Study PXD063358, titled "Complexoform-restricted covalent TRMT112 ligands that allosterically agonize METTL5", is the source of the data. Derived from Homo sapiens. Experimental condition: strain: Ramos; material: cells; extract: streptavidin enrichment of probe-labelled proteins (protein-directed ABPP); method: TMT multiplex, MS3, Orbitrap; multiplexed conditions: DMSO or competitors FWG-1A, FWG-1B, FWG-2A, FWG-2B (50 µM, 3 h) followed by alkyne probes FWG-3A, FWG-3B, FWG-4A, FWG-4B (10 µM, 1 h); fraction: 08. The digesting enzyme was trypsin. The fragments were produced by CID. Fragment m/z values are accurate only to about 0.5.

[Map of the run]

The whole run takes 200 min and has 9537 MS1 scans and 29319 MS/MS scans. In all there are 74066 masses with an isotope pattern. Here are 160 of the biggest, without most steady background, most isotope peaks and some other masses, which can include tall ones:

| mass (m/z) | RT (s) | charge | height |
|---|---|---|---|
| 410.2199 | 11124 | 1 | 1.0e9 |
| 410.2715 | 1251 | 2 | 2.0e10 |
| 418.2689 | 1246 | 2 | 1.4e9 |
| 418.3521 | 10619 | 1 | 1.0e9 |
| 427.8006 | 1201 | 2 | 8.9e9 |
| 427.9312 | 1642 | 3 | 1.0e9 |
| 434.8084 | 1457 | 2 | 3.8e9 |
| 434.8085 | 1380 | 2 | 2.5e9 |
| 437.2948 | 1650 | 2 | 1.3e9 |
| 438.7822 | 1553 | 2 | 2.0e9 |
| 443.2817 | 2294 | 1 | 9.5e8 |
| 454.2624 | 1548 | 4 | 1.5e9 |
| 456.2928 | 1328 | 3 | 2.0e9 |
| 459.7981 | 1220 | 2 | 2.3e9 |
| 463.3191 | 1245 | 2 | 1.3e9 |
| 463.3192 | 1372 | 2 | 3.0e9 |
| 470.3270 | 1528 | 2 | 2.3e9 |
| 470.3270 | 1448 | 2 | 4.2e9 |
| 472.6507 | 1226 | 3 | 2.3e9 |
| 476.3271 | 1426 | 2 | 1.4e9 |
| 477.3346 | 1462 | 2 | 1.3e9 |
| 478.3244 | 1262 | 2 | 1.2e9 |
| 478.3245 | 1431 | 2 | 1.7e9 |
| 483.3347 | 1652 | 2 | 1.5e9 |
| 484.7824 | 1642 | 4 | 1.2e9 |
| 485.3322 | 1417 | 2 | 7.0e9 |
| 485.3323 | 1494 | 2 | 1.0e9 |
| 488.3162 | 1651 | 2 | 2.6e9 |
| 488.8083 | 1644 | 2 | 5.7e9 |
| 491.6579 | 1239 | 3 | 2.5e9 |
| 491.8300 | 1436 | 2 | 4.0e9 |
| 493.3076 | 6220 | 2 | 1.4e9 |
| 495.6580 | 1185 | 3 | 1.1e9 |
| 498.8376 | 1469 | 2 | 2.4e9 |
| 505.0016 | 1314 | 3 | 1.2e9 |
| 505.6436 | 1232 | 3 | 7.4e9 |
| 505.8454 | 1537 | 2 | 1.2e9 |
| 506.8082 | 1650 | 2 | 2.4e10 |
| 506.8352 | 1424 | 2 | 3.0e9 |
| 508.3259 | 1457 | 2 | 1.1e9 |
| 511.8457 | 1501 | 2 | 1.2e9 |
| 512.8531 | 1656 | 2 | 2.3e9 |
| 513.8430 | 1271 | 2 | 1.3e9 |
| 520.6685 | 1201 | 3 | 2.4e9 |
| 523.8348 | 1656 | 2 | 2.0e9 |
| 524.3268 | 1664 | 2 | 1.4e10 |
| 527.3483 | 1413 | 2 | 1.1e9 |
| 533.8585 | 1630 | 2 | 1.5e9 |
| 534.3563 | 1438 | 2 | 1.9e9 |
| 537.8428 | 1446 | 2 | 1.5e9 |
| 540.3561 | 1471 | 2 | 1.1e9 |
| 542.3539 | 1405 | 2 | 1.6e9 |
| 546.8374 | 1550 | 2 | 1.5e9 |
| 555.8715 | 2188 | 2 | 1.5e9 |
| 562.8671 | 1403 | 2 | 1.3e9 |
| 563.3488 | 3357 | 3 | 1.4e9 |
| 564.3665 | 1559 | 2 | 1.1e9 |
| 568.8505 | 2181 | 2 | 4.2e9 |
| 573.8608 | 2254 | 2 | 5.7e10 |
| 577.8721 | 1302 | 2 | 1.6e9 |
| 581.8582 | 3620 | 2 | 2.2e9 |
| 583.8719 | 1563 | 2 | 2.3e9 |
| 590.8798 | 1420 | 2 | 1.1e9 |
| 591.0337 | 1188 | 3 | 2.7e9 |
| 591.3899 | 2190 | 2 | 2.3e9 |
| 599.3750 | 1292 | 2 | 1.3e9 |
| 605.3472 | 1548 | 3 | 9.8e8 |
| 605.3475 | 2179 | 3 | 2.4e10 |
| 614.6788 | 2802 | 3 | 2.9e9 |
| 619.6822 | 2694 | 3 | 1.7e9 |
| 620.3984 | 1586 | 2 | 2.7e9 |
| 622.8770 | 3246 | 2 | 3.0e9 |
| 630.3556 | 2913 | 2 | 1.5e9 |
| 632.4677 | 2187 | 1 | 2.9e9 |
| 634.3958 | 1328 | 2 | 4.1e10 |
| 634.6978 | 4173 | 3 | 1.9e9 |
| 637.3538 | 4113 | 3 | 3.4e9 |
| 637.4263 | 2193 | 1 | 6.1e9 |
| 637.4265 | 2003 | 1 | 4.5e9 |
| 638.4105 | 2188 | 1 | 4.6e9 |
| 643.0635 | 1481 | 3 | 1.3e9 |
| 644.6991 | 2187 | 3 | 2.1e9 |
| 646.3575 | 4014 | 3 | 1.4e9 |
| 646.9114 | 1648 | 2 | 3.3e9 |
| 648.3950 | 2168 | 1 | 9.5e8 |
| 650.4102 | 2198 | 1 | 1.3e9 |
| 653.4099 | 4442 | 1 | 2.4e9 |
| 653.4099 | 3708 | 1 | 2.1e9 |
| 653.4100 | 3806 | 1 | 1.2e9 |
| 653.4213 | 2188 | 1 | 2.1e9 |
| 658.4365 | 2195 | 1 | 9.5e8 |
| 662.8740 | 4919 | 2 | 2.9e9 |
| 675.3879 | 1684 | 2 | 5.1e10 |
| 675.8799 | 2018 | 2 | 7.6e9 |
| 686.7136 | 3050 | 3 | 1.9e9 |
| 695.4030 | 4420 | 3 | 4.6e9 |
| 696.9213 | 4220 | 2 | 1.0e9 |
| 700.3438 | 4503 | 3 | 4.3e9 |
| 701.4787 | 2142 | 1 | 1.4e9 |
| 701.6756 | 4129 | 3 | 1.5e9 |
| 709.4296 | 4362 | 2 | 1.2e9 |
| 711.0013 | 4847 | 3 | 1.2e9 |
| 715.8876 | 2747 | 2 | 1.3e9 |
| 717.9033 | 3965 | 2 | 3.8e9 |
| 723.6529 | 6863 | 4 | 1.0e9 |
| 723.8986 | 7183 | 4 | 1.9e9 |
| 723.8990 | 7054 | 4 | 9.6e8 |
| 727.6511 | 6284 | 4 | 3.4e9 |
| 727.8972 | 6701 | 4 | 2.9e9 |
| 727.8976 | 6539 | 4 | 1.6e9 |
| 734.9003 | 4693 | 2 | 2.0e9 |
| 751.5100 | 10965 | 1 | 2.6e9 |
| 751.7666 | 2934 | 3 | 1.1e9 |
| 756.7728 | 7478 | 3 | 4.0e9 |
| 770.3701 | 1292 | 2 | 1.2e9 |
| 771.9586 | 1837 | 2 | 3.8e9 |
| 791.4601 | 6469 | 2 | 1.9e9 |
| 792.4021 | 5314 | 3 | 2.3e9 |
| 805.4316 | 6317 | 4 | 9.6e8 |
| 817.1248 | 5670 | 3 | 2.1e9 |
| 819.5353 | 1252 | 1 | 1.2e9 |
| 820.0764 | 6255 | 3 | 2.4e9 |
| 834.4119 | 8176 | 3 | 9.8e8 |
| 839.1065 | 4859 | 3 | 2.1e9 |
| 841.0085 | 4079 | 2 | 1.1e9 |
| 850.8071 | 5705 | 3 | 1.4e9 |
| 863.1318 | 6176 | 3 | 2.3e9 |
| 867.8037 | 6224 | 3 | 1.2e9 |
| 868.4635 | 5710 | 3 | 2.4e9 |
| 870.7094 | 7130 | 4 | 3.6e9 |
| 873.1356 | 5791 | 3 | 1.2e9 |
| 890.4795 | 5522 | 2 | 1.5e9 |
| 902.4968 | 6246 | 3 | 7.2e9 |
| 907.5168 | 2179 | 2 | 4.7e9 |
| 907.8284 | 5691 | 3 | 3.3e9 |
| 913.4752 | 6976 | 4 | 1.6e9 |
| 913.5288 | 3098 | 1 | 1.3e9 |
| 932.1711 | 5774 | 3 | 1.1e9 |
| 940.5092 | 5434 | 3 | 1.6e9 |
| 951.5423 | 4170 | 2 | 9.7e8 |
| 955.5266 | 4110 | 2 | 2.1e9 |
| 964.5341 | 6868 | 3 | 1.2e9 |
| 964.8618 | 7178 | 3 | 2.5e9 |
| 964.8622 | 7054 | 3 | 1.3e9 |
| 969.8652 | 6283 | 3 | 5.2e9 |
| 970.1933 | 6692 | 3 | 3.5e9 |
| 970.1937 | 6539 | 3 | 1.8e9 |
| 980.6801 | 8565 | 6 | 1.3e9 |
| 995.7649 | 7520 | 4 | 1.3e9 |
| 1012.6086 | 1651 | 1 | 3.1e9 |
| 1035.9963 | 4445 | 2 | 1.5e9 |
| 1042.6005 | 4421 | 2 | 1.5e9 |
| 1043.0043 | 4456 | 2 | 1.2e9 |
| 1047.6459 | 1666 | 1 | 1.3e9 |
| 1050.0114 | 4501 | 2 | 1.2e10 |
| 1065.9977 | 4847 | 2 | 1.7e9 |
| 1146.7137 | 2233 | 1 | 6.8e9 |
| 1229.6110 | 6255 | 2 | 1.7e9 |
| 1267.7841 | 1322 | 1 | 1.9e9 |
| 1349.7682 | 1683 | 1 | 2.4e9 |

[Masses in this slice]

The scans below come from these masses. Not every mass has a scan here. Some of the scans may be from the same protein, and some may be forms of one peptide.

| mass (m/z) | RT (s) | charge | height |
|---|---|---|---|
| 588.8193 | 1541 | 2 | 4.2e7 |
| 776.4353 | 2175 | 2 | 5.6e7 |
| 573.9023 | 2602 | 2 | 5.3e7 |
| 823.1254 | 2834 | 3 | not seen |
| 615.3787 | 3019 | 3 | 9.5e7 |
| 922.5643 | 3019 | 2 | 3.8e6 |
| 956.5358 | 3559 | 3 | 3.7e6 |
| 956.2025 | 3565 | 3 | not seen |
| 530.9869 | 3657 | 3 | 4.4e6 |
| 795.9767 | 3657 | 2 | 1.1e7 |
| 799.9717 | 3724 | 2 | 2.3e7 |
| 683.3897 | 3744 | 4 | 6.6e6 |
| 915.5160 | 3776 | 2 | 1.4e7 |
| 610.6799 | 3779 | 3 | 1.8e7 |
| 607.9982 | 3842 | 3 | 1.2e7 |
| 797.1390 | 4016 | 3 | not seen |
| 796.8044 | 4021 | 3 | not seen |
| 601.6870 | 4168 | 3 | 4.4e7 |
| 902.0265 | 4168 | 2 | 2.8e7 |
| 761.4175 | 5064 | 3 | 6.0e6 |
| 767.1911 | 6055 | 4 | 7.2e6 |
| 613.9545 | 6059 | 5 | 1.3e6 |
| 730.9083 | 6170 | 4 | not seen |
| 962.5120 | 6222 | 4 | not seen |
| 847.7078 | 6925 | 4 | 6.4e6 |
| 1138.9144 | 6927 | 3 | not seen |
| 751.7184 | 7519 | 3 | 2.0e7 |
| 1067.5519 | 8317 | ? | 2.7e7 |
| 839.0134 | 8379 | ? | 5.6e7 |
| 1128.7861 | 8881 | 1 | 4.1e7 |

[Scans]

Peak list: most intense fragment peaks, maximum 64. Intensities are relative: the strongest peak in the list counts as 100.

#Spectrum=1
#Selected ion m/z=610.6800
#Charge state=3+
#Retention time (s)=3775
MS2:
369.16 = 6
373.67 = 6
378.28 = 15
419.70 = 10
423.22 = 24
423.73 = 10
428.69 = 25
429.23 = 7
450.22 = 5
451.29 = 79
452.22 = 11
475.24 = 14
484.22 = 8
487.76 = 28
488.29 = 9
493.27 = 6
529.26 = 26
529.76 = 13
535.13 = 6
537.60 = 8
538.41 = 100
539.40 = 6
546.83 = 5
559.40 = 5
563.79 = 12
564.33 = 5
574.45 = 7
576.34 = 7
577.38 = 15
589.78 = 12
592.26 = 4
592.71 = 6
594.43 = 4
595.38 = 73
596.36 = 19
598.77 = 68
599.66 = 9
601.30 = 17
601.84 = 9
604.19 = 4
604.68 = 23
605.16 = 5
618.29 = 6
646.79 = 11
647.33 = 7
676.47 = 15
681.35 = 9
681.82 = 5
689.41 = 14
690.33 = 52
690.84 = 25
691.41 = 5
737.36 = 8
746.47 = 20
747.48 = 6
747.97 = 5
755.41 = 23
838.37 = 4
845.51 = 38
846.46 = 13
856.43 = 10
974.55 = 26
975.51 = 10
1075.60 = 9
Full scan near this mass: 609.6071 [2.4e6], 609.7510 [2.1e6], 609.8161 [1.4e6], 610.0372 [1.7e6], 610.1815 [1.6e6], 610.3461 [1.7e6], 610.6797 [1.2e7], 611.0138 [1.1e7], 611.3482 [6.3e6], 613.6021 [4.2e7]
Peptide candidates:
  (+304.21)-GLTLGVETC(+57.02)GSK(+304.21) (confidence 0.99)
Peak assignments:
378.28 → y4++
423.22 → b6++
428.69 → y5++
451.29 → y1
452.22 → y1 iso1
475.24 → b2
484.22 → y6-H2O++
487.76 → b7++
493.27 → y6++
529.26 → b8-H2O++
538.41 → y2 or b8++
576.34 → b3
577.38 → y3-H2O
595.38 → y3
596.36 → y3 iso1
604.68 → prec-H2O+++
618.29 → b9++
646.79 → b10++
681.35 → b11-H2O++
689.41 → b4
690.33 → b11++
737.36 → y4-H2O
746.47 → b5
747.48 → b5 iso1
755.41 → y4
838.37 → y5-H2O
845.51 → b6
846.46 → b6 iso1
856.43 → y5
974.55 → b7
975.51 → b7 iso1
1075.60 → b8

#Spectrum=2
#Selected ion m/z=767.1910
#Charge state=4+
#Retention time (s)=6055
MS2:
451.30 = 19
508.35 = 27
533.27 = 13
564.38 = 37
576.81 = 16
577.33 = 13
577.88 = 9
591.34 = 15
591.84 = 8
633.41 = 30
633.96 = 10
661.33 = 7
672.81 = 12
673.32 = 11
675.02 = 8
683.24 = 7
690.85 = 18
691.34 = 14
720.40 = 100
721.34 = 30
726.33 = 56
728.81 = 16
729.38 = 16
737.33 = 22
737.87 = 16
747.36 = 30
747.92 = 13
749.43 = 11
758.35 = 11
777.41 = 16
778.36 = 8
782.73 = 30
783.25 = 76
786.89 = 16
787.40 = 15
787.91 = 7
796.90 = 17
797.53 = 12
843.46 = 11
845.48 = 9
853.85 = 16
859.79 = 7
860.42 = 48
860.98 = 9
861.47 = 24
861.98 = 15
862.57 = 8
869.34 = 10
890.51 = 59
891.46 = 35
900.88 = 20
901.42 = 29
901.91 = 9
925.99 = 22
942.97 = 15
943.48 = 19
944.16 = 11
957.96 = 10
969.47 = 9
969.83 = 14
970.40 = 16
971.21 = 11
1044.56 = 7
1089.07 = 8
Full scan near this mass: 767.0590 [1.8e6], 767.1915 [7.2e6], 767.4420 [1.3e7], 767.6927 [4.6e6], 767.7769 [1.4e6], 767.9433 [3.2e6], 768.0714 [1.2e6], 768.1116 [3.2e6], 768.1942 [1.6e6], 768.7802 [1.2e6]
Peptide candidates:
  (+304.21)-VEPFLPGHYEVLDLK(+304.21)PN(+0.98)GK(+304.21) (confidence 0.95)
Peak assignments:
451.30 → y1
508.35 → y2
533.27 → b2
591.34 → b8++
672.81 → b9++
720.40 → y4
721.34 → y4 iso1
726.33 → y14+++
737.33 → b10++
777.41 → b4
778.36 → b4 iso1
783.25 → b15+++
786.89 → b11++
796.90 → y9++
843.46 → b12++
890.51 → b5
891.46 → b5 iso1
900.88 → b13++
942.97 → y11++
1044.56 → b7
1089.07 → y14++

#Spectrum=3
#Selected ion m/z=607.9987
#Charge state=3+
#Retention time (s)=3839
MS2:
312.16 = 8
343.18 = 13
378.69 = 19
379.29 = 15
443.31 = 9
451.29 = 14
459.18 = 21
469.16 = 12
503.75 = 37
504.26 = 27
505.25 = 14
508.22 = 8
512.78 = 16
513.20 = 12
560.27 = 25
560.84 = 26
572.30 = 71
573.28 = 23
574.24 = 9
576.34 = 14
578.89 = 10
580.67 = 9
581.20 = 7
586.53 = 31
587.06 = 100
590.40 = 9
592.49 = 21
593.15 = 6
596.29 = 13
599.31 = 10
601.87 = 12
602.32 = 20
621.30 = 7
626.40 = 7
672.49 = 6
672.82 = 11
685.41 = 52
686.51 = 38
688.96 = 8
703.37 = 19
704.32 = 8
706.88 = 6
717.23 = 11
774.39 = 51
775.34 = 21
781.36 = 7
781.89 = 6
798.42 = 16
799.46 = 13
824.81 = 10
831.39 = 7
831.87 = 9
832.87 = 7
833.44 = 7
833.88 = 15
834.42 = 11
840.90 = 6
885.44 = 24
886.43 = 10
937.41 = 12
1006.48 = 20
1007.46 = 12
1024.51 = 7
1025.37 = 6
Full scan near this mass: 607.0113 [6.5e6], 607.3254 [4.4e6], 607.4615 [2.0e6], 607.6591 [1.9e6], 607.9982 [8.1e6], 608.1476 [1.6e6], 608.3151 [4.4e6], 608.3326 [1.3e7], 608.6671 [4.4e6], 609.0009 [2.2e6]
Peptide candidates:
  (+304.21)-EAPTAYSLLIM(+15.99)HR (confidence 0.99)
Peak assignments:
312.16 → y2
443.31 → y7++
459.18 → y3
469.16 → b6++
503.75 → b7-H2O++
512.78 → b7++
560.27 → y9++ or b8-H2O++
572.30 → y4
573.28 → y4 iso1
602.32 → b3
685.41 → y5
703.37 → b4
704.32 → b4 iso1
774.39 → b5
775.34 → b5 iso1
798.42 → y6
885.44 → y7
886.43 → y7 iso1
937.41 → b6
1006.48 → b7-H2O
1007.46 → b7-H2O iso1
1024.51 → b7

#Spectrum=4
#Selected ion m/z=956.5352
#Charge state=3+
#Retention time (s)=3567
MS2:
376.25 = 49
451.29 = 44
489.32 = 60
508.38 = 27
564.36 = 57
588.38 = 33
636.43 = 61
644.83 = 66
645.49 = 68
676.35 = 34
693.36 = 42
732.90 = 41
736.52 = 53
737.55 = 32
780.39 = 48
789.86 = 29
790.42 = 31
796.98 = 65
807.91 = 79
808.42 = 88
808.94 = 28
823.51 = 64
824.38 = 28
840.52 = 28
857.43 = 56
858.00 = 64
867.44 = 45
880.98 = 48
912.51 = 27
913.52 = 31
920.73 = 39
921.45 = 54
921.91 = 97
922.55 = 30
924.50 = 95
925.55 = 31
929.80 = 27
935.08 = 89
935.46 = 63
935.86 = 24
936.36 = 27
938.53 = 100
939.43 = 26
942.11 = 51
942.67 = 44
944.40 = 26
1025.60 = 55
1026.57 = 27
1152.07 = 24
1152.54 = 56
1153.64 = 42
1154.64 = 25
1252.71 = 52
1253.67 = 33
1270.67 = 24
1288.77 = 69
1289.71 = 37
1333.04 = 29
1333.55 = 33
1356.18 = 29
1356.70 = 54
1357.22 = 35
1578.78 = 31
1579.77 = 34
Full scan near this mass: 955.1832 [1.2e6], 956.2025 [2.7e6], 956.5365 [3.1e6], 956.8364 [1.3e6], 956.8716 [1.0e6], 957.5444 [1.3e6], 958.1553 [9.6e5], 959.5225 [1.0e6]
Peptide candidates:
  (+304.21)-K(+304.21)YSSTLPNDVQTTSGDLK(+304.21) selected as M+1 (confidence 0.98)
Peak assignments:
451.29 → y1
564.36 → y2
588.38 → b5++
736.52 → y4
790.42 → y12++
808.42 → b9++
823.51 → y5
824.38 → y5 iso1
857.43 → b10++
912.51 → b11-H2O++
921.91 → b11++
924.50 → y6
925.55 → y6 iso1
1025.60 → y7
1026.57 → y7 iso1
1152.54 → b16++
1153.64 → y8
1154.64 → y8 iso1
1252.71 → y9
1253.67 → y9 iso1
1288.77 → b6
1289.71 → b6 iso1
1578.78 → y12
1579.77 → y12 iso1

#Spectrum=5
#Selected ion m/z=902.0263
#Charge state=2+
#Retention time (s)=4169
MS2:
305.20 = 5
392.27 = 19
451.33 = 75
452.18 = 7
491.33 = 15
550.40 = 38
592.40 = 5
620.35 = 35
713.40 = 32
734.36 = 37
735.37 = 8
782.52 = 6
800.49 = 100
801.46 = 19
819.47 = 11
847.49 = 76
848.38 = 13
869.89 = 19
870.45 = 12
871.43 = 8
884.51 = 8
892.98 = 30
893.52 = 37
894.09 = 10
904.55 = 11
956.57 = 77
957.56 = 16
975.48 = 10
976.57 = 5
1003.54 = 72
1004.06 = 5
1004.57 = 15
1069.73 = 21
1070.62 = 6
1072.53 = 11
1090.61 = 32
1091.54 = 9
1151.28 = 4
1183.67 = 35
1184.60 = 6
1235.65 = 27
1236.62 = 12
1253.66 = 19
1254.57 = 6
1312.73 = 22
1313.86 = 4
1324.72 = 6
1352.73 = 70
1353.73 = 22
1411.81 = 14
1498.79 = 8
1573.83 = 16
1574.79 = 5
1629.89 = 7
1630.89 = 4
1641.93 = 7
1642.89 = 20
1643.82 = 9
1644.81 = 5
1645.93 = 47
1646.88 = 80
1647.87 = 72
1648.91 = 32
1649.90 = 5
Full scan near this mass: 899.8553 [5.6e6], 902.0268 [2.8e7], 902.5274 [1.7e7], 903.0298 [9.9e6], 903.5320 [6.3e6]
Peptide candidates:
  (+304.21)-SVENLGVSYVK(+304.21) (confidence 0.99)
Peak assignments:
392.27 → b1
451.33 → y1
452.18 → y1 iso1
491.33 → b2
550.40 → y2
592.40 → a3
620.35 → b3
713.40 → y3
734.36 → b4
735.37 → b4 iso1
782.52 → y4-H2O
800.49 → y4
801.46 → y4 iso1
819.47 → a5
847.49 → b5
848.38 → b5 iso1
892.98 → prec-H2O++
904.55 → b6
956.57 → y6
957.56 → y6 iso1
1003.54 → b7
1069.73 → y7
1070.62 → y7 iso1
1072.53 → b8-H2O
1090.61 → b8
1091.54 → b8 iso1
1183.67 → y8
1184.60 → y8 iso1
1235.65 → b9-H2O
1253.66 → b9
1254.57 → b9 iso1
1312.73 → y9
1313.86 → y9 iso1
1324.72 → a10
1352.73 → b10
1353.73 → b10 iso1
1411.81 → y10

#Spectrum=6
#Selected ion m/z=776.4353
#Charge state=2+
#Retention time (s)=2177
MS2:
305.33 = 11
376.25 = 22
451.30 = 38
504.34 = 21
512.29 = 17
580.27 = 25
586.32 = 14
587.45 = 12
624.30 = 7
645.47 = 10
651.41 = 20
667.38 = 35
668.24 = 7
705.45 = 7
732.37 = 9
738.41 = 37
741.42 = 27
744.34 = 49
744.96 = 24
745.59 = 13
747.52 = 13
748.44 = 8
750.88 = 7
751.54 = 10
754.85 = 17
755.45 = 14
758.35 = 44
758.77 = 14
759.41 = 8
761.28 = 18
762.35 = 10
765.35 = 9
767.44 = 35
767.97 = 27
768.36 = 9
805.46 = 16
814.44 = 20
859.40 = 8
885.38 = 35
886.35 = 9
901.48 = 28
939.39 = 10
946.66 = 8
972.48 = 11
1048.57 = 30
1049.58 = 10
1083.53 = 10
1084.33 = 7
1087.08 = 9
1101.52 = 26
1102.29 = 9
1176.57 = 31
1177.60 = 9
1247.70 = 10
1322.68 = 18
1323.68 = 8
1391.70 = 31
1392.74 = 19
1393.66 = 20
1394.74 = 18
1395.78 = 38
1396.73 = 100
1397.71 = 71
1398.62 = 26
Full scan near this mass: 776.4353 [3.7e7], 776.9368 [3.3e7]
Peptide candidates:
  (+304.21)-AQFYASEK(+304.21) (confidence 0.99)
Peak assignments:
376.25 → b1
451.30 → y1
504.34 → b2
580.27 → y2
651.41 → b3
667.38 → y3
668.24 → y3 iso1
738.41 → y4
767.44 → prec-H2O++
814.44 → b4
885.38 → b5
886.35 → b5 iso1
901.48 → y5
972.48 → b6
1048.57 → y6
1049.58 → y6 iso1
1083.53 → b7-H2O
1084.33 → b7-H2O iso1
1101.52 → b7
1176.57 → y7
1177.60 → y7 iso1

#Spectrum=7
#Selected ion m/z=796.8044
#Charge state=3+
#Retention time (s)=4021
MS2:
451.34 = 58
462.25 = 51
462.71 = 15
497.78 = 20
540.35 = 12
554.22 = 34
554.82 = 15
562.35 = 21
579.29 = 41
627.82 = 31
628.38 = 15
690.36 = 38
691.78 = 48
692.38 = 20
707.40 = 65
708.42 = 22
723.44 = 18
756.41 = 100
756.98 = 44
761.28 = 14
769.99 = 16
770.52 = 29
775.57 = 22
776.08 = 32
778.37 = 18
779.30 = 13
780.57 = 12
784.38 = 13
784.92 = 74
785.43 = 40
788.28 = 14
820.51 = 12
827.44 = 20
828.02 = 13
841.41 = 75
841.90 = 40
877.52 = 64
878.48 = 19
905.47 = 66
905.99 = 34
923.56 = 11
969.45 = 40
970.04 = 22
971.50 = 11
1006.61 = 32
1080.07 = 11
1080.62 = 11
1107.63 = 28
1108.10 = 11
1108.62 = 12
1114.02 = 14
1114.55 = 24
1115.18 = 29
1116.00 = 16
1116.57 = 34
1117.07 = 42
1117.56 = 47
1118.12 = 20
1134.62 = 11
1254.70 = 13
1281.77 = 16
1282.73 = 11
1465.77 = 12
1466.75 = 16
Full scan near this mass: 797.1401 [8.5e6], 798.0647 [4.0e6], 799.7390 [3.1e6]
Peptide candidates:
  (+304.21)-K(+304.21)ADAIFQEGIQQK(+304.21) (confidence 0.99)
Peak assignments:
451.34 → y1
462.25 → b3++
497.78 → b4++
554.82 → b5++
562.35 → y2-NH3
579.29 → y2
627.82 → b6++
691.78 → b7++
707.40 → y3
708.42 → y3 iso1
756.41 → b8++
776.08 → b9-H2O++
780.57 → a2
784.92 → b9++
820.51 → y4
841.41 → b10++
877.52 → y5
878.48 → y5 iso1
905.47 → b11++
923.56 → b3
969.45 → b12++
1006.61 → y6
1107.63 → b5
1134.62 → y7
1254.70 → b6
1281.77 → y8
1282.73 → y8 iso1
1465.77 → y10

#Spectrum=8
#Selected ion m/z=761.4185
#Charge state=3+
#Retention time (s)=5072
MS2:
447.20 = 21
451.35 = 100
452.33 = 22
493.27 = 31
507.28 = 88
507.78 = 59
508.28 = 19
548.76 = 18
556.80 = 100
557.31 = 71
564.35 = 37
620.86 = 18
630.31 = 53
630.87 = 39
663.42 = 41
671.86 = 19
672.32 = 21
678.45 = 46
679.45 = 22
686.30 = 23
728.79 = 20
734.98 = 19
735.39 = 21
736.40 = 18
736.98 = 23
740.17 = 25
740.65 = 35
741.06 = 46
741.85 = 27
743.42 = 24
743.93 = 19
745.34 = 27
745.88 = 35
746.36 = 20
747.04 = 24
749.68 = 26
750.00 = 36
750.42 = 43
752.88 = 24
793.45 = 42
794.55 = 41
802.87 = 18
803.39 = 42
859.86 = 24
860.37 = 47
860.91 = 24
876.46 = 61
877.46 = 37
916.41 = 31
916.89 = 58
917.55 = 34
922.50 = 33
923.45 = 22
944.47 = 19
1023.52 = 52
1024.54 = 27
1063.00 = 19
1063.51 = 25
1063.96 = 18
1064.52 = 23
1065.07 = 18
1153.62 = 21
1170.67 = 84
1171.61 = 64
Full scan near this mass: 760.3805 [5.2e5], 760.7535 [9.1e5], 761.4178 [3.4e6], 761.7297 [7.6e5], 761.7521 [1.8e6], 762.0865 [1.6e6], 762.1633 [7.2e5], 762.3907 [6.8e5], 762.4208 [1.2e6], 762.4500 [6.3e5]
Peptide candidates:
  (+304.21)-GMGLVNHVFTEDNLK(+304.21) (confidence 0.99)
Peak assignments:
451.35 → y1
452.33 → y1 iso1
493.27 → b2
507.28 → b7++
556.80 → b8++
564.35 → y2
630.31 → b9++
663.42 → b4
671.86 → b10-H2O++
678.45 → y3
679.45 → y3 iso1
745.88 → b11++
793.45 → y4
803.39 → b12++
860.37 → b13++
876.46 → b6
877.46 → b6 iso1
916.89 → b14++
922.50 → y5
923.45 → y5 iso1
1023.52 → y6
1024.54 → y6 iso1
1153.62 → y7-NH3
1170.67 → y7
1171.61 → y7 iso1

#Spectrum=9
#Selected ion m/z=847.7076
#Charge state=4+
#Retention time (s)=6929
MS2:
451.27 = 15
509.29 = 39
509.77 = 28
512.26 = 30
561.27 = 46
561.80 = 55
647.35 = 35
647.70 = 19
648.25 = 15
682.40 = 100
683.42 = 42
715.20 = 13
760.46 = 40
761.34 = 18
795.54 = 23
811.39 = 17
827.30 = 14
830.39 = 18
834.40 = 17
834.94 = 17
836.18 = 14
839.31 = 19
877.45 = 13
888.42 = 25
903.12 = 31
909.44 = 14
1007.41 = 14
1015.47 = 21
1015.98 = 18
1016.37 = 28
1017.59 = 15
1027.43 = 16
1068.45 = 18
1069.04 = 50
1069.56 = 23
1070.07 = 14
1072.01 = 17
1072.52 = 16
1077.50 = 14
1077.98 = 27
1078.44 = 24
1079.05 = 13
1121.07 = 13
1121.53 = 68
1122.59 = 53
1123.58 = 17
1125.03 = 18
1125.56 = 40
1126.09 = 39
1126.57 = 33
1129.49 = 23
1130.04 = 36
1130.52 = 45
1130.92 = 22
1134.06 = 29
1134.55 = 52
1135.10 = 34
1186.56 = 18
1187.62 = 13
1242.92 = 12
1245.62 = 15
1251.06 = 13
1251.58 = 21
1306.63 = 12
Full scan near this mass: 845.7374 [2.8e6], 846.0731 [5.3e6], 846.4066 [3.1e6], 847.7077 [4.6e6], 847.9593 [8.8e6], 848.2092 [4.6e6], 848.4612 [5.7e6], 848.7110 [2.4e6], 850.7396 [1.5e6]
Peptide candidates:
  (+304.21)-LTQLQELDLSNNHLETLPDNLGLSHLR (confidence 0.99)
Peak assignments:
512.26 → y4
561.27 → y10++
647.35 → b3
682.40 → y6
683.42 → y6 iso1
760.46 → b4
761.34 → b4 iso1
795.54 → y7
888.42 → b5
909.44 → y8
1015.47 → y18++
1072.01 → y19++ or b26+++
1077.98 → b16++
1121.53 → y10
1122.59 → y10 iso1
1125.03 → b17-H2O++
1130.04 → y20++
1130.52 → b7
1134.55 → b17++
1186.56 → y21++
1245.62 → b8
1251.06 → y22++

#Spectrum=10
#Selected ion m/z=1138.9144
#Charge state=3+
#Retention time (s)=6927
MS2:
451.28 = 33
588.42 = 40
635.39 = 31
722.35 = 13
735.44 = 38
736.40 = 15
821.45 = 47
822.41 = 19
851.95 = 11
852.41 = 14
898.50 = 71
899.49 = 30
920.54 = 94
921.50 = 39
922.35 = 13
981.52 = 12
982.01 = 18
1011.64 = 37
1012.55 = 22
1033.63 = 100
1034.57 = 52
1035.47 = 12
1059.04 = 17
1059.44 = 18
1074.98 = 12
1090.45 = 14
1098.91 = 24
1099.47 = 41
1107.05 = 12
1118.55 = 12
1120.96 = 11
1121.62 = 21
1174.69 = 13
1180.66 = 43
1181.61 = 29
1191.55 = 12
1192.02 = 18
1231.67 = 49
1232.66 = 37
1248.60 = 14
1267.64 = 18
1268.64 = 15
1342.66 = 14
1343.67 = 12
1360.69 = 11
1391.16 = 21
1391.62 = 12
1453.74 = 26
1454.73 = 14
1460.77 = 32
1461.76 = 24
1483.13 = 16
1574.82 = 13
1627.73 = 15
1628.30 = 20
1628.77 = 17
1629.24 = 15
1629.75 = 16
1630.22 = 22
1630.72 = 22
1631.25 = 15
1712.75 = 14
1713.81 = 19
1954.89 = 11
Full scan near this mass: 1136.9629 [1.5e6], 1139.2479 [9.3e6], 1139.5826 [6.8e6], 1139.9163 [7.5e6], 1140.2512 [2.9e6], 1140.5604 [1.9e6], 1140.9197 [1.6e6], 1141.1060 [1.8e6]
Peptide candidates:
  (+304.21)-NTDSVVIFSGEGSDELTQGYIYFHK(+304.21) (confidence 0.99)
Peak assignments:
451.28 → y1
588.42 → y2
635.39 → b3
722.35 → b4
735.44 → y3
736.40 → y3 iso1
821.45 → b5
822.41 → b5 iso1
851.95 → y11++
898.50 → y4
899.49 → y4 iso1
920.54 → b6
981.52 → y14++
1011.64 → y5
1012.55 → y5 iso1
1033.63 → b7
1034.57 → b7 iso1
1074.98 → y16++
1118.55 → y17++
1120.96 → b19++
1174.69 → y6
1180.66 → b8
1181.61 → b8 iso1
1192.02 → y18++
1231.67 → y7
1232.66 → y7 iso1
1248.60 → y19++
1267.64 → b9
1268.64 → b9 iso1
1342.66 → y8-NH3
1343.67 → y8-NH3 iso1
1391.16 → y22++
1453.74 → b11
1454.73 → b11 iso1
1460.77 → y9
1461.76 → y9 iso1
1483.13 → b24++
1712.75 → b14
1954.89 → b16

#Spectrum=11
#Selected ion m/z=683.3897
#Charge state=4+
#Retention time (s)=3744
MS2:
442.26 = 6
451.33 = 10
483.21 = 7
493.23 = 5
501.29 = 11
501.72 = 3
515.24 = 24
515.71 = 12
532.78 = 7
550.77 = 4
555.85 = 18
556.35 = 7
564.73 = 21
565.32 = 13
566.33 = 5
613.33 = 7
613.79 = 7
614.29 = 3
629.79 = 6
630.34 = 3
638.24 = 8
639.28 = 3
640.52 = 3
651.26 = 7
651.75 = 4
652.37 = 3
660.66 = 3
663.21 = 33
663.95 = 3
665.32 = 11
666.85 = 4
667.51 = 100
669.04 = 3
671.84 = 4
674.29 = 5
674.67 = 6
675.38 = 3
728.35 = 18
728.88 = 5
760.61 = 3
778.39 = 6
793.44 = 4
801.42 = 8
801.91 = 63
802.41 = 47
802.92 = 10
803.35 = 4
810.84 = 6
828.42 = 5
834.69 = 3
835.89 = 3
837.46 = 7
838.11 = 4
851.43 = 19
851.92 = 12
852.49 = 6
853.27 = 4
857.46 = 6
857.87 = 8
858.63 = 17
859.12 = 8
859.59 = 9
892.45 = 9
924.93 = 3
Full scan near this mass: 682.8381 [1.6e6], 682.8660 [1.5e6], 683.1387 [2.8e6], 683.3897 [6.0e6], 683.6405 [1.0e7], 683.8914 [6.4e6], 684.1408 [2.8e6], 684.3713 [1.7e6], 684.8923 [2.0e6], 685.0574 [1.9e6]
Peptide candidates:
  (+304.21)-GM(+15.99)GLVNHVFTEDNLK(+304.21)K(+304.21) (confidence 0.99)
Peak assignments:
451.33 → y1
515.24 → b7++
555.85 → b8-H2O++ or y4++
564.73 → b8++
728.35 → y7++
778.39 → b5
801.91 → y8++
851.43 → y9++
892.45 → b6

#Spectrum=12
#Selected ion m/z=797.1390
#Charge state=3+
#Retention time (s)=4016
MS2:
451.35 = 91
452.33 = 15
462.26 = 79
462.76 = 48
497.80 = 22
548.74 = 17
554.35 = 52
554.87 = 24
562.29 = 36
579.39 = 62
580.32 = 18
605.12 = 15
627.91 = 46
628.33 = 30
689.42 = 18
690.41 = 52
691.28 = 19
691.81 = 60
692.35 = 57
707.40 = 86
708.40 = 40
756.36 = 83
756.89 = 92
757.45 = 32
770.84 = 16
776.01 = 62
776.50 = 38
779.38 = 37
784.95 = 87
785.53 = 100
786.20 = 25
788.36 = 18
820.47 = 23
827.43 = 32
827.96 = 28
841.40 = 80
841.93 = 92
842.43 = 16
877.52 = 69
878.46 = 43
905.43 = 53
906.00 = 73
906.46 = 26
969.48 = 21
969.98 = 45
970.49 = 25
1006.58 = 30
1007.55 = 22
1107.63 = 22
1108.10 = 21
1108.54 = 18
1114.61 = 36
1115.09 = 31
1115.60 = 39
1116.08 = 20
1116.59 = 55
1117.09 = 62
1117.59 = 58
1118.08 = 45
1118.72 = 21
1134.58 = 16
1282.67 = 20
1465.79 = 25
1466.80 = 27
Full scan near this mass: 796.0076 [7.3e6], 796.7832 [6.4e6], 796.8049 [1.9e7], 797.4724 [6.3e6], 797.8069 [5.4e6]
Peptide candidates:
  (+304.21)-K(+304.21)ADAIFQEGIQQK(+304.21) selected as M+1 (confidence 0.99)
Peak assignments:
451.35 → y1
452.33 → y1 iso1
462.26 → b3++
497.80 → b4++
554.35 → b5++
579.39 → y2
580.32 → y2 iso1
627.91 → b6++
691.81 → b7++
707.40 → y3
708.40 → y3 iso1
756.89 → b8++
784.95 → b9++
820.47 → y4
841.93 → b10++
877.52 → y5
878.46 → y5 iso1
906.00 → b11++
969.98 → b12++
1006.58 → y6
1007.55 → y6 iso1
1107.63 → b5
1134.58 → y7
1465.79 → y10
1466.80 → y10 iso1

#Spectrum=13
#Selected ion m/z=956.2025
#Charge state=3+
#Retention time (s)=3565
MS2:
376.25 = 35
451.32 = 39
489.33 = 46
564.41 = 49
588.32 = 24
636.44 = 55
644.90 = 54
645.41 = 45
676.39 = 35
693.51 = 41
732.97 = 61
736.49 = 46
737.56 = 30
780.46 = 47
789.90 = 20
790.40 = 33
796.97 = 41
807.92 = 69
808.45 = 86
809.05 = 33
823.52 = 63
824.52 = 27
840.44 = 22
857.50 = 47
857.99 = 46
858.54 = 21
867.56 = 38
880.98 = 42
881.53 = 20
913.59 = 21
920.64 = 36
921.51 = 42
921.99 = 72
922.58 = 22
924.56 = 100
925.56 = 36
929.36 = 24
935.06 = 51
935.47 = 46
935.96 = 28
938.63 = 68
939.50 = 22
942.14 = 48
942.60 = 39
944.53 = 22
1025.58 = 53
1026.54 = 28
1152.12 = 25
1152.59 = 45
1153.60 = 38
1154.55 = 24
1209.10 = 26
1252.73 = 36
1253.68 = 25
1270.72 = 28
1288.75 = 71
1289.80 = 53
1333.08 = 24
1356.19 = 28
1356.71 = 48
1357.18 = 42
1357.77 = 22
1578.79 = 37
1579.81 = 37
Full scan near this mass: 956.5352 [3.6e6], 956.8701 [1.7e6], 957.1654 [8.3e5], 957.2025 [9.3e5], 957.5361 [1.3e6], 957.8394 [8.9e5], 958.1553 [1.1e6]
Peptide candidates:
  (+304.21)-K(+304.21)YSSTLPNDVQTTSGDLK(+304.21) (confidence 0.99)
Peak assignments:
451.32 → y1
564.41 → y2
588.32 → b5++
644.90 → b6++
693.51 → b7++
736.49 → y4
790.40 → y12++
808.45 → b9++
823.52 → y5
824.52 → y5 iso1
857.50 → b10++
921.99 → b11++
924.56 → y6
925.56 → y6 iso1
1025.58 → y7
1026.54 → y7 iso1
1152.59 → b16++
1153.60 → y8
1154.55 → y8 iso1
1209.10 → b17++
1252.73 → y9
1253.68 → y9 iso1
1270.72 → b6-H2O
1288.75 → b6
1289.80 → b6 iso1
1578.79 → y12
1579.81 → y12 iso1

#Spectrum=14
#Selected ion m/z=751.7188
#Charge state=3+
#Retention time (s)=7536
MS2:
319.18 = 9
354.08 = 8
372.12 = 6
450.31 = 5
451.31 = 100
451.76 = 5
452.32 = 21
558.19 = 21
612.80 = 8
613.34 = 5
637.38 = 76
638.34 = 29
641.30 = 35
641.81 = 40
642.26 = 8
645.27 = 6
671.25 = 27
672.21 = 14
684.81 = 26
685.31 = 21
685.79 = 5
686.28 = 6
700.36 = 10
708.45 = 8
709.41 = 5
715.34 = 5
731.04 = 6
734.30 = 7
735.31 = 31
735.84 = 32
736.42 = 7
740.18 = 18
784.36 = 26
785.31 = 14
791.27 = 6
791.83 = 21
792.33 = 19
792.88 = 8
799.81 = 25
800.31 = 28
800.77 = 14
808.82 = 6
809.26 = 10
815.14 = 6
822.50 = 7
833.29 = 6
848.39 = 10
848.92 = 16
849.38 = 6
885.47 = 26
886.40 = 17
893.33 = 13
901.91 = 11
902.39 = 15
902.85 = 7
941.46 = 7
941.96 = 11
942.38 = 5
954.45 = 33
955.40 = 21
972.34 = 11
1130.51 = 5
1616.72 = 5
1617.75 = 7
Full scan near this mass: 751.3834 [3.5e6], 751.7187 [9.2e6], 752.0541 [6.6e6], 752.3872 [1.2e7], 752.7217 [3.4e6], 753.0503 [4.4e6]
Peptide candidates: no peptide assigned

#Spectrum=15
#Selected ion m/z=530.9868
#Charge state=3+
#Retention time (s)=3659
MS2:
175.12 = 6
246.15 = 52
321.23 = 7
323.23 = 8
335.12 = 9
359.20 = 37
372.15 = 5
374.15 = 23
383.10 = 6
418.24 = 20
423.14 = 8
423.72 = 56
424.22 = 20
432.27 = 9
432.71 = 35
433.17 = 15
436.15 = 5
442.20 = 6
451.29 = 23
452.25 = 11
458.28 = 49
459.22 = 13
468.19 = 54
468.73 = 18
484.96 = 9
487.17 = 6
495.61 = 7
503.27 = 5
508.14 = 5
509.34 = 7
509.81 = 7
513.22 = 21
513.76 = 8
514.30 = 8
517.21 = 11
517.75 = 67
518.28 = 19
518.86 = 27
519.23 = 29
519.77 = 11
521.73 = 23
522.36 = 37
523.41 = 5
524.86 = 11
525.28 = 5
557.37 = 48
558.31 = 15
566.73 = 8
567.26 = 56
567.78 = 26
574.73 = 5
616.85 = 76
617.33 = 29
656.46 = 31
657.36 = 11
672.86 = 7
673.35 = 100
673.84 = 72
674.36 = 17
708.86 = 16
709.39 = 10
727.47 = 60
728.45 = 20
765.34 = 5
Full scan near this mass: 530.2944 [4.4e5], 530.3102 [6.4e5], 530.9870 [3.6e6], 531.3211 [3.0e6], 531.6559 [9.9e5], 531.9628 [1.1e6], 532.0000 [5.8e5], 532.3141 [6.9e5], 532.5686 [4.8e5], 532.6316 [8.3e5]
Peptide candidates:
  (+304.21)-GSQSTVAVVVLAR (confidence 0.99)
Peak assignments:
175.12 → y1
246.15 → y2
359.20 → y3
423.72 → b6-H2O++
432.71 → b6++
458.28 → y4
459.22 → y4 iso1
468.19 → b7++
517.75 → b8++
557.37 → y5
558.31 → y5 iso1
567.26 → b9++
616.85 → b10++
656.46 → y6
657.36 → y6 iso1
673.35 → b11++
708.86 → b12++
727.47 → y7
728.45 → y7 iso1
765.34 → b5

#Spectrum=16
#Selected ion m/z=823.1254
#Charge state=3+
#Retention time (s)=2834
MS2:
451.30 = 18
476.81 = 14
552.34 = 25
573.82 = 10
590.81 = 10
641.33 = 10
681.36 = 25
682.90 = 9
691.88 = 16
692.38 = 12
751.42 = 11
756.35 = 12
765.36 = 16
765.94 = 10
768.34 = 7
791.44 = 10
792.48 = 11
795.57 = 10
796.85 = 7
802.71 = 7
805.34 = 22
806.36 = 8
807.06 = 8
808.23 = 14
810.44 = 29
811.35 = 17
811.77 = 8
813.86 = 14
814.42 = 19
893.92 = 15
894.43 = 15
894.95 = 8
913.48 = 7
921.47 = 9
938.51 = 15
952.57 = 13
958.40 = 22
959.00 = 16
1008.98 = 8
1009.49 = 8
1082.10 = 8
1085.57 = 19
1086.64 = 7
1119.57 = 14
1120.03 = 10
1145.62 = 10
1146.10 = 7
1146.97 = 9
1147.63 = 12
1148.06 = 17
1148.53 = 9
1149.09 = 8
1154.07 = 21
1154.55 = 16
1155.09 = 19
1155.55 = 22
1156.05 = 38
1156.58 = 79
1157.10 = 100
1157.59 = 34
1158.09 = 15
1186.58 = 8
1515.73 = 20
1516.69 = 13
Peptide candidates:
  (+304.21)-NTK(+304.21)PMTTFQEETK(+304.21) (confidence 0.99)
Peak assignments:
451.30 → y1
476.81 → b3++
552.34 → y2
590.81 → b5++
641.33 → b6++
681.36 → y3
682.90 → b7-H2O++
691.88 → b7++
765.36 → b8++
792.48 → y4-H2O
810.44 → y4
811.35 → y4 iso1
893.92 → b10++
921.47 → y5-NH3
938.51 → y5
952.57 → b3
958.40 → b11++
1009.49 → b12++
1085.57 → y6
1086.64 → y6 iso1
1186.58 → y7
1515.73 → y10
1516.69 → y10 iso1

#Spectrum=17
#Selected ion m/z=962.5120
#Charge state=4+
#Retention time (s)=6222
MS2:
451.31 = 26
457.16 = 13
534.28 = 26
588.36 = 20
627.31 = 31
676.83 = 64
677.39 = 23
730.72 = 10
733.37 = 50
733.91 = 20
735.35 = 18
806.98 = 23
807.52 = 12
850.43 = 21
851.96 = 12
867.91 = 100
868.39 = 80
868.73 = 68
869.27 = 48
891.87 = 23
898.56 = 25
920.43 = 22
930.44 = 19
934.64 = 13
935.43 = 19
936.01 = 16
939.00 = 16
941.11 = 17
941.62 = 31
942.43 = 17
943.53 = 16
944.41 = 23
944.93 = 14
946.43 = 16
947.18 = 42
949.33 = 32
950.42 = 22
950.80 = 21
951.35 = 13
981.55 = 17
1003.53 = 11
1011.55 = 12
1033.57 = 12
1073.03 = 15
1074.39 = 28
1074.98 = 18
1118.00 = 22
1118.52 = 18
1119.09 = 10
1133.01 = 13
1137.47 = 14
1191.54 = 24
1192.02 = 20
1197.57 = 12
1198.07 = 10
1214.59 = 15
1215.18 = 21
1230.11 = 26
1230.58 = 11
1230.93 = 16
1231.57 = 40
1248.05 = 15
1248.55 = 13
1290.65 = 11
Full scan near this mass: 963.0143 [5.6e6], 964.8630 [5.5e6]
Against scan 10, the neutral mass is about 432.30 Da heavier. The peaks in common include scan 10's y1, y2, y3, y4, y5, y7, y14++ and y18++.
Peptide candidates:
  (+304.21)-K(+304.21)NTDSVVIFSGEGSDELTQGYIYFHK(+304.21) (confidence 0.99)
Peak assignments:
451.31 → y1
534.28 → b4++
588.36 → y2
627.31 → b6++
676.83 → b7++
733.37 → b8++
735.35 → y3
806.98 → b9++
898.56 → y4
934.64 → b3-H2O or b12-H2O++
981.55 → y14++
1011.55 → y5
1073.03 → b15++
1074.39 → y16++
1118.00 → y17++
1191.54 → y18++
1231.57 → y7
1248.05 → y19++

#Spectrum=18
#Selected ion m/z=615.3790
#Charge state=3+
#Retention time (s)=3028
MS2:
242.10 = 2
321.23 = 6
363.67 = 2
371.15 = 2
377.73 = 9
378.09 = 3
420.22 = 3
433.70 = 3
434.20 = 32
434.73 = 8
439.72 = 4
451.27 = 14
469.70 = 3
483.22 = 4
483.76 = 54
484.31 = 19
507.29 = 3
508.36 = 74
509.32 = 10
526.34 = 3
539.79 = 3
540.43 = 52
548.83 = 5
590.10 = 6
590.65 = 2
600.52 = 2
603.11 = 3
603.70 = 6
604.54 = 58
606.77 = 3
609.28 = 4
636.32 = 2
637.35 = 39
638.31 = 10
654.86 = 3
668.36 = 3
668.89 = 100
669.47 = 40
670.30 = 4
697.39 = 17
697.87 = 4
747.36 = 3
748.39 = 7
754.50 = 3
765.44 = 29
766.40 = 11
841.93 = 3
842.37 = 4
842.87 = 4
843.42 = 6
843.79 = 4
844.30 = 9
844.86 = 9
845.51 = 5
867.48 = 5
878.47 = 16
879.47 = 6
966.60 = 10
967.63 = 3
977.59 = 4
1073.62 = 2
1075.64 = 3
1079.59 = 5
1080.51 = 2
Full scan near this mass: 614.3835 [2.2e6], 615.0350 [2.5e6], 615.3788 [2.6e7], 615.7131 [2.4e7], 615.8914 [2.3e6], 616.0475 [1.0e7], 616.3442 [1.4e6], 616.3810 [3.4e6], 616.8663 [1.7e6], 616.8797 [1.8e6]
Peptide candidates:
  (+304.21)-AHQILVLQEGK(+304.21) (confidence 0.99)
Peak assignments:
377.73 → b4++
434.20 → b5++
439.72 → y5++
451.27 → y1
483.76 → b6++
508.36 → y2
509.32 → y2 iso1
540.43 → b7++
604.54 → b8++
637.35 → y3
638.31 → y3 iso1
668.89 → b9++
697.39 → b10++
748.39 → y4-NH3
754.50 → b4
765.44 → y4
766.40 → y4 iso1
867.48 → b5
878.47 → y5
879.47 → y5 iso1
966.60 → b6
967.63 → b6 iso1
977.59 → y6
1073.62 → y7-NH3
1079.59 → b7
1080.51 → b7 iso1

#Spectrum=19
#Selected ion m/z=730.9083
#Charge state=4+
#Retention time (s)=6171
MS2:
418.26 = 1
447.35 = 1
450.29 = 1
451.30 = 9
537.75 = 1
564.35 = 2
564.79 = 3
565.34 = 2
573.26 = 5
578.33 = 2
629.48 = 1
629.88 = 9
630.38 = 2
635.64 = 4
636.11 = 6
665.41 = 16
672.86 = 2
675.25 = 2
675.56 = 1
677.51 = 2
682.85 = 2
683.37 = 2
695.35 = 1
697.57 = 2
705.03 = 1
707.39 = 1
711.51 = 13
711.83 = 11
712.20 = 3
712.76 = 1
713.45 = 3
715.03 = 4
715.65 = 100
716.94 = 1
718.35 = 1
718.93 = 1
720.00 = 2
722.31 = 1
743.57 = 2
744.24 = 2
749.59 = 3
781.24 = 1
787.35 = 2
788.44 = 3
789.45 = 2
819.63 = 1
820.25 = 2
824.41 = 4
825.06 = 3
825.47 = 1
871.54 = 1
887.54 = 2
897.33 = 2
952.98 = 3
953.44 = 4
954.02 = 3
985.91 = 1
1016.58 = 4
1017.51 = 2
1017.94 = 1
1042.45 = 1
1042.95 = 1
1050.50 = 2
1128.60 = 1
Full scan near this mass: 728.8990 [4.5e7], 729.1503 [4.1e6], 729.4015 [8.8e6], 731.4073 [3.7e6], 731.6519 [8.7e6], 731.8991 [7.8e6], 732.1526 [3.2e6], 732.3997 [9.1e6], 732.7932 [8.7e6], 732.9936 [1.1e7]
Peptide candidates:
  (+304.21)-QLELVEPSGWIHVPLTDNHK(+304.21) (confidence 0.90)
Peak assignments:
451.30 → y1
564.79 → y7++
711.83 → y16+++
713.45 → b10-H2O++
749.59 → y17+++
788.44 → b4
887.54 → b5
952.98 → y14++
1016.58 → b6

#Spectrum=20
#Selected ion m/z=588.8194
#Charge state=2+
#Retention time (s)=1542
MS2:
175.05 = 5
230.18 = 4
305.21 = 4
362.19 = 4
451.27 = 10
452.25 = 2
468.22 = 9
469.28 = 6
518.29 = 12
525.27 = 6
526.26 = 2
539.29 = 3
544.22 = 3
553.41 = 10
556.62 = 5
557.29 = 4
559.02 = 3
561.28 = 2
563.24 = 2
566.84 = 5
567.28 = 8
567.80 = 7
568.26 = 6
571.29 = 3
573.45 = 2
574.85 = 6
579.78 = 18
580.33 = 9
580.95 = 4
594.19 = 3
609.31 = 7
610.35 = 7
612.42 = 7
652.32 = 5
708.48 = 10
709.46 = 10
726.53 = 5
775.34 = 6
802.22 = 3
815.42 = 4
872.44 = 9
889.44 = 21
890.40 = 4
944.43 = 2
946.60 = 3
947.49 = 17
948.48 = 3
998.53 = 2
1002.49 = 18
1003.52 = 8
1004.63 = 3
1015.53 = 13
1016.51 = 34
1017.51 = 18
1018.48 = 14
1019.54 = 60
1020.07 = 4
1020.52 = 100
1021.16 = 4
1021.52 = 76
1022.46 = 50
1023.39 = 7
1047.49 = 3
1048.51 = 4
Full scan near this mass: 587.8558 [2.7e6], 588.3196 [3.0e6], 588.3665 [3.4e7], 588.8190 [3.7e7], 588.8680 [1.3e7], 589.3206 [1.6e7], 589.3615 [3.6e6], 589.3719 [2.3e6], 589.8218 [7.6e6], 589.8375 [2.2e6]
Peptide candidates:
  (+304.21)-GYSYNIR (confidence 0.85)
  something else (confidence 0.15)
Peak assignments:
175.05 → y1
362.19 → b1
525.27 → b2
526.26 → b2 iso1
579.78 → prec-H2O++
594.19 → b3-H2O
612.42 → b3
652.32 → y5
775.34 → b4
815.42 → y6
872.44 → b5-NH3
889.44 → b5
890.40 → b5 iso1
1002.49 → b6
1003.52 → b6 iso1

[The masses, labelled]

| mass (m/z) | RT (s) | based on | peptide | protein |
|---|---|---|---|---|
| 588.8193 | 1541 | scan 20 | (+304.21)-GYSYNIR | PRIM2 |
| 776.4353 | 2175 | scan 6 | (+304.21)-AQFYASEK(+304.21) | MTNAP1 |
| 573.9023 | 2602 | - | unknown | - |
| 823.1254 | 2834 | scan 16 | (+304.21)-NTK(+304.21)PMTTFQEETK(+304.21) | MTNAP1 |
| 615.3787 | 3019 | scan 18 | (+304.21)-AHQILVLQEGK(+304.21) | TAP2 |
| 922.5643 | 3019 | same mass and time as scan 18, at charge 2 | (+304.21)-AHQILVLQEGK(+304.21) | TAP2 |
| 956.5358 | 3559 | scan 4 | (+304.21)-K(+304.21)YSSTLPNDVQTTSGDLK(+304.21) selected as M+1 | MTNAP1 |
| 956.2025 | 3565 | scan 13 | (+304.21)-K(+304.21)YSSTLPNDVQTTSGDLK(+304.21) | MTNAP1 |
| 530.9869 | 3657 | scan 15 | (+304.21)-GSQSTVAVVVLAR | LRWD1 |
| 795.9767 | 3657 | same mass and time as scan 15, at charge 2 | (+304.21)-GSQSTVAVVVLAR | LRWD1 |
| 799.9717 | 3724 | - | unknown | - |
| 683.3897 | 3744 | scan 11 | (+304.21)-GM(+15.99)GLVNHVFTEDNLK(+304.21)K(+304.21) | PPAT |
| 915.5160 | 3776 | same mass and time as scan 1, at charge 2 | (+304.21)-GLTLGVETC(+57.02)GSK(+304.21) | MTNAP1 |
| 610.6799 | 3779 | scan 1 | (+304.21)-GLTLGVETC(+57.02)GSK(+304.21) | MTNAP1 |
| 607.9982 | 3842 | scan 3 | (+304.21)-EAPTAYSLLIM(+15.99)HR | PPAT |
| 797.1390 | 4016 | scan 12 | (+304.21)-K(+304.21)ADAIFQEGIQQK(+304.21) selected as M+1 | BUB1B |
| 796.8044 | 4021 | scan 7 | (+304.21)-K(+304.21)ADAIFQEGIQQK(+304.21) | BUB1B |
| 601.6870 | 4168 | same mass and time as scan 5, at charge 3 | (+304.21)-SVENLGVSYVK(+304.21) | PRIM2 |
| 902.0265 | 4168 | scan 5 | (+304.21)-SVENLGVSYVK(+304.21) | PRIM2 |
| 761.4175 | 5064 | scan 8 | (+304.21)-GMGLVNHVFTEDNLK(+304.21) | PPAT |
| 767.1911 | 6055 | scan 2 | (+304.21)-VEPFLPGHYEVLDLK(+304.21)PN(+0.98)GK(+304.21) | ASNS |
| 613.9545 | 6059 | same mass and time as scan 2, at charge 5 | (+304.21)-VEPFLPGHYEVLDLK(+304.21)PN(+0.98)GK(+304.21) | ASNS |
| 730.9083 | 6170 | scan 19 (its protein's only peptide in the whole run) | (+304.21)-QLELVEPSGWIHVPLTDNHK(+304.21) | ANAPC10 (rests on one peptide) |
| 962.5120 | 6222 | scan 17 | (+304.21)-K(+304.21)NTDSVVIFSGEGSDELTQGYIYFHK(+304.21) | ASNS |
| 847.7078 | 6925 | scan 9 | (+304.21)-LTQLQELDLSNNHLETLPDNLGLSHLR | LRWD1 |
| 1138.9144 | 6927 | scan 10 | (+304.21)-NTDSVVIFSGEGSDELTQGYIYFHK(+304.21) | ASNS |
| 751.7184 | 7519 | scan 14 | unknown | - |
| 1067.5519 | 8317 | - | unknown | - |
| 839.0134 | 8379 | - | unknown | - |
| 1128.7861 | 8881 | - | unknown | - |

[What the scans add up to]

- Scans 1, 4, 6, 13 and 16: 4 peptides of Mitochondrial nucleoid-associated protein 1 (MTNAP1, Q9BSJ5). These scans cover residues 125-145, 188-205 and 299-310 of its 609 residues.
- Scans 2, 10 and 17: 3 peptides of Asparagine synthetase [glutamine-hydrolyzing] (ASNS, P08243). These scans cover residues 177-195 and 354-379 of its 561 residues.
- Scans 3, 8 and 11: 3 peptides of Amidophosphoribosyltransferase (PPAT, Q06203). These scans cover residues 66-81 and 179-191 of its 517 residues.
- Scans 5 and 20: 2 peptides of DNA primase large subunit (PRIM2, P49643). These scans cover residues 55-65 and 344-350 of its 509 residues.
- Scans 9 and 15: 2 peptides of Leucine-rich repeat and WD repeat-containing protein 1 (LRWD1, Q9UFC0). These scans cover residues 46-72 and 534-546 of its 647 residues.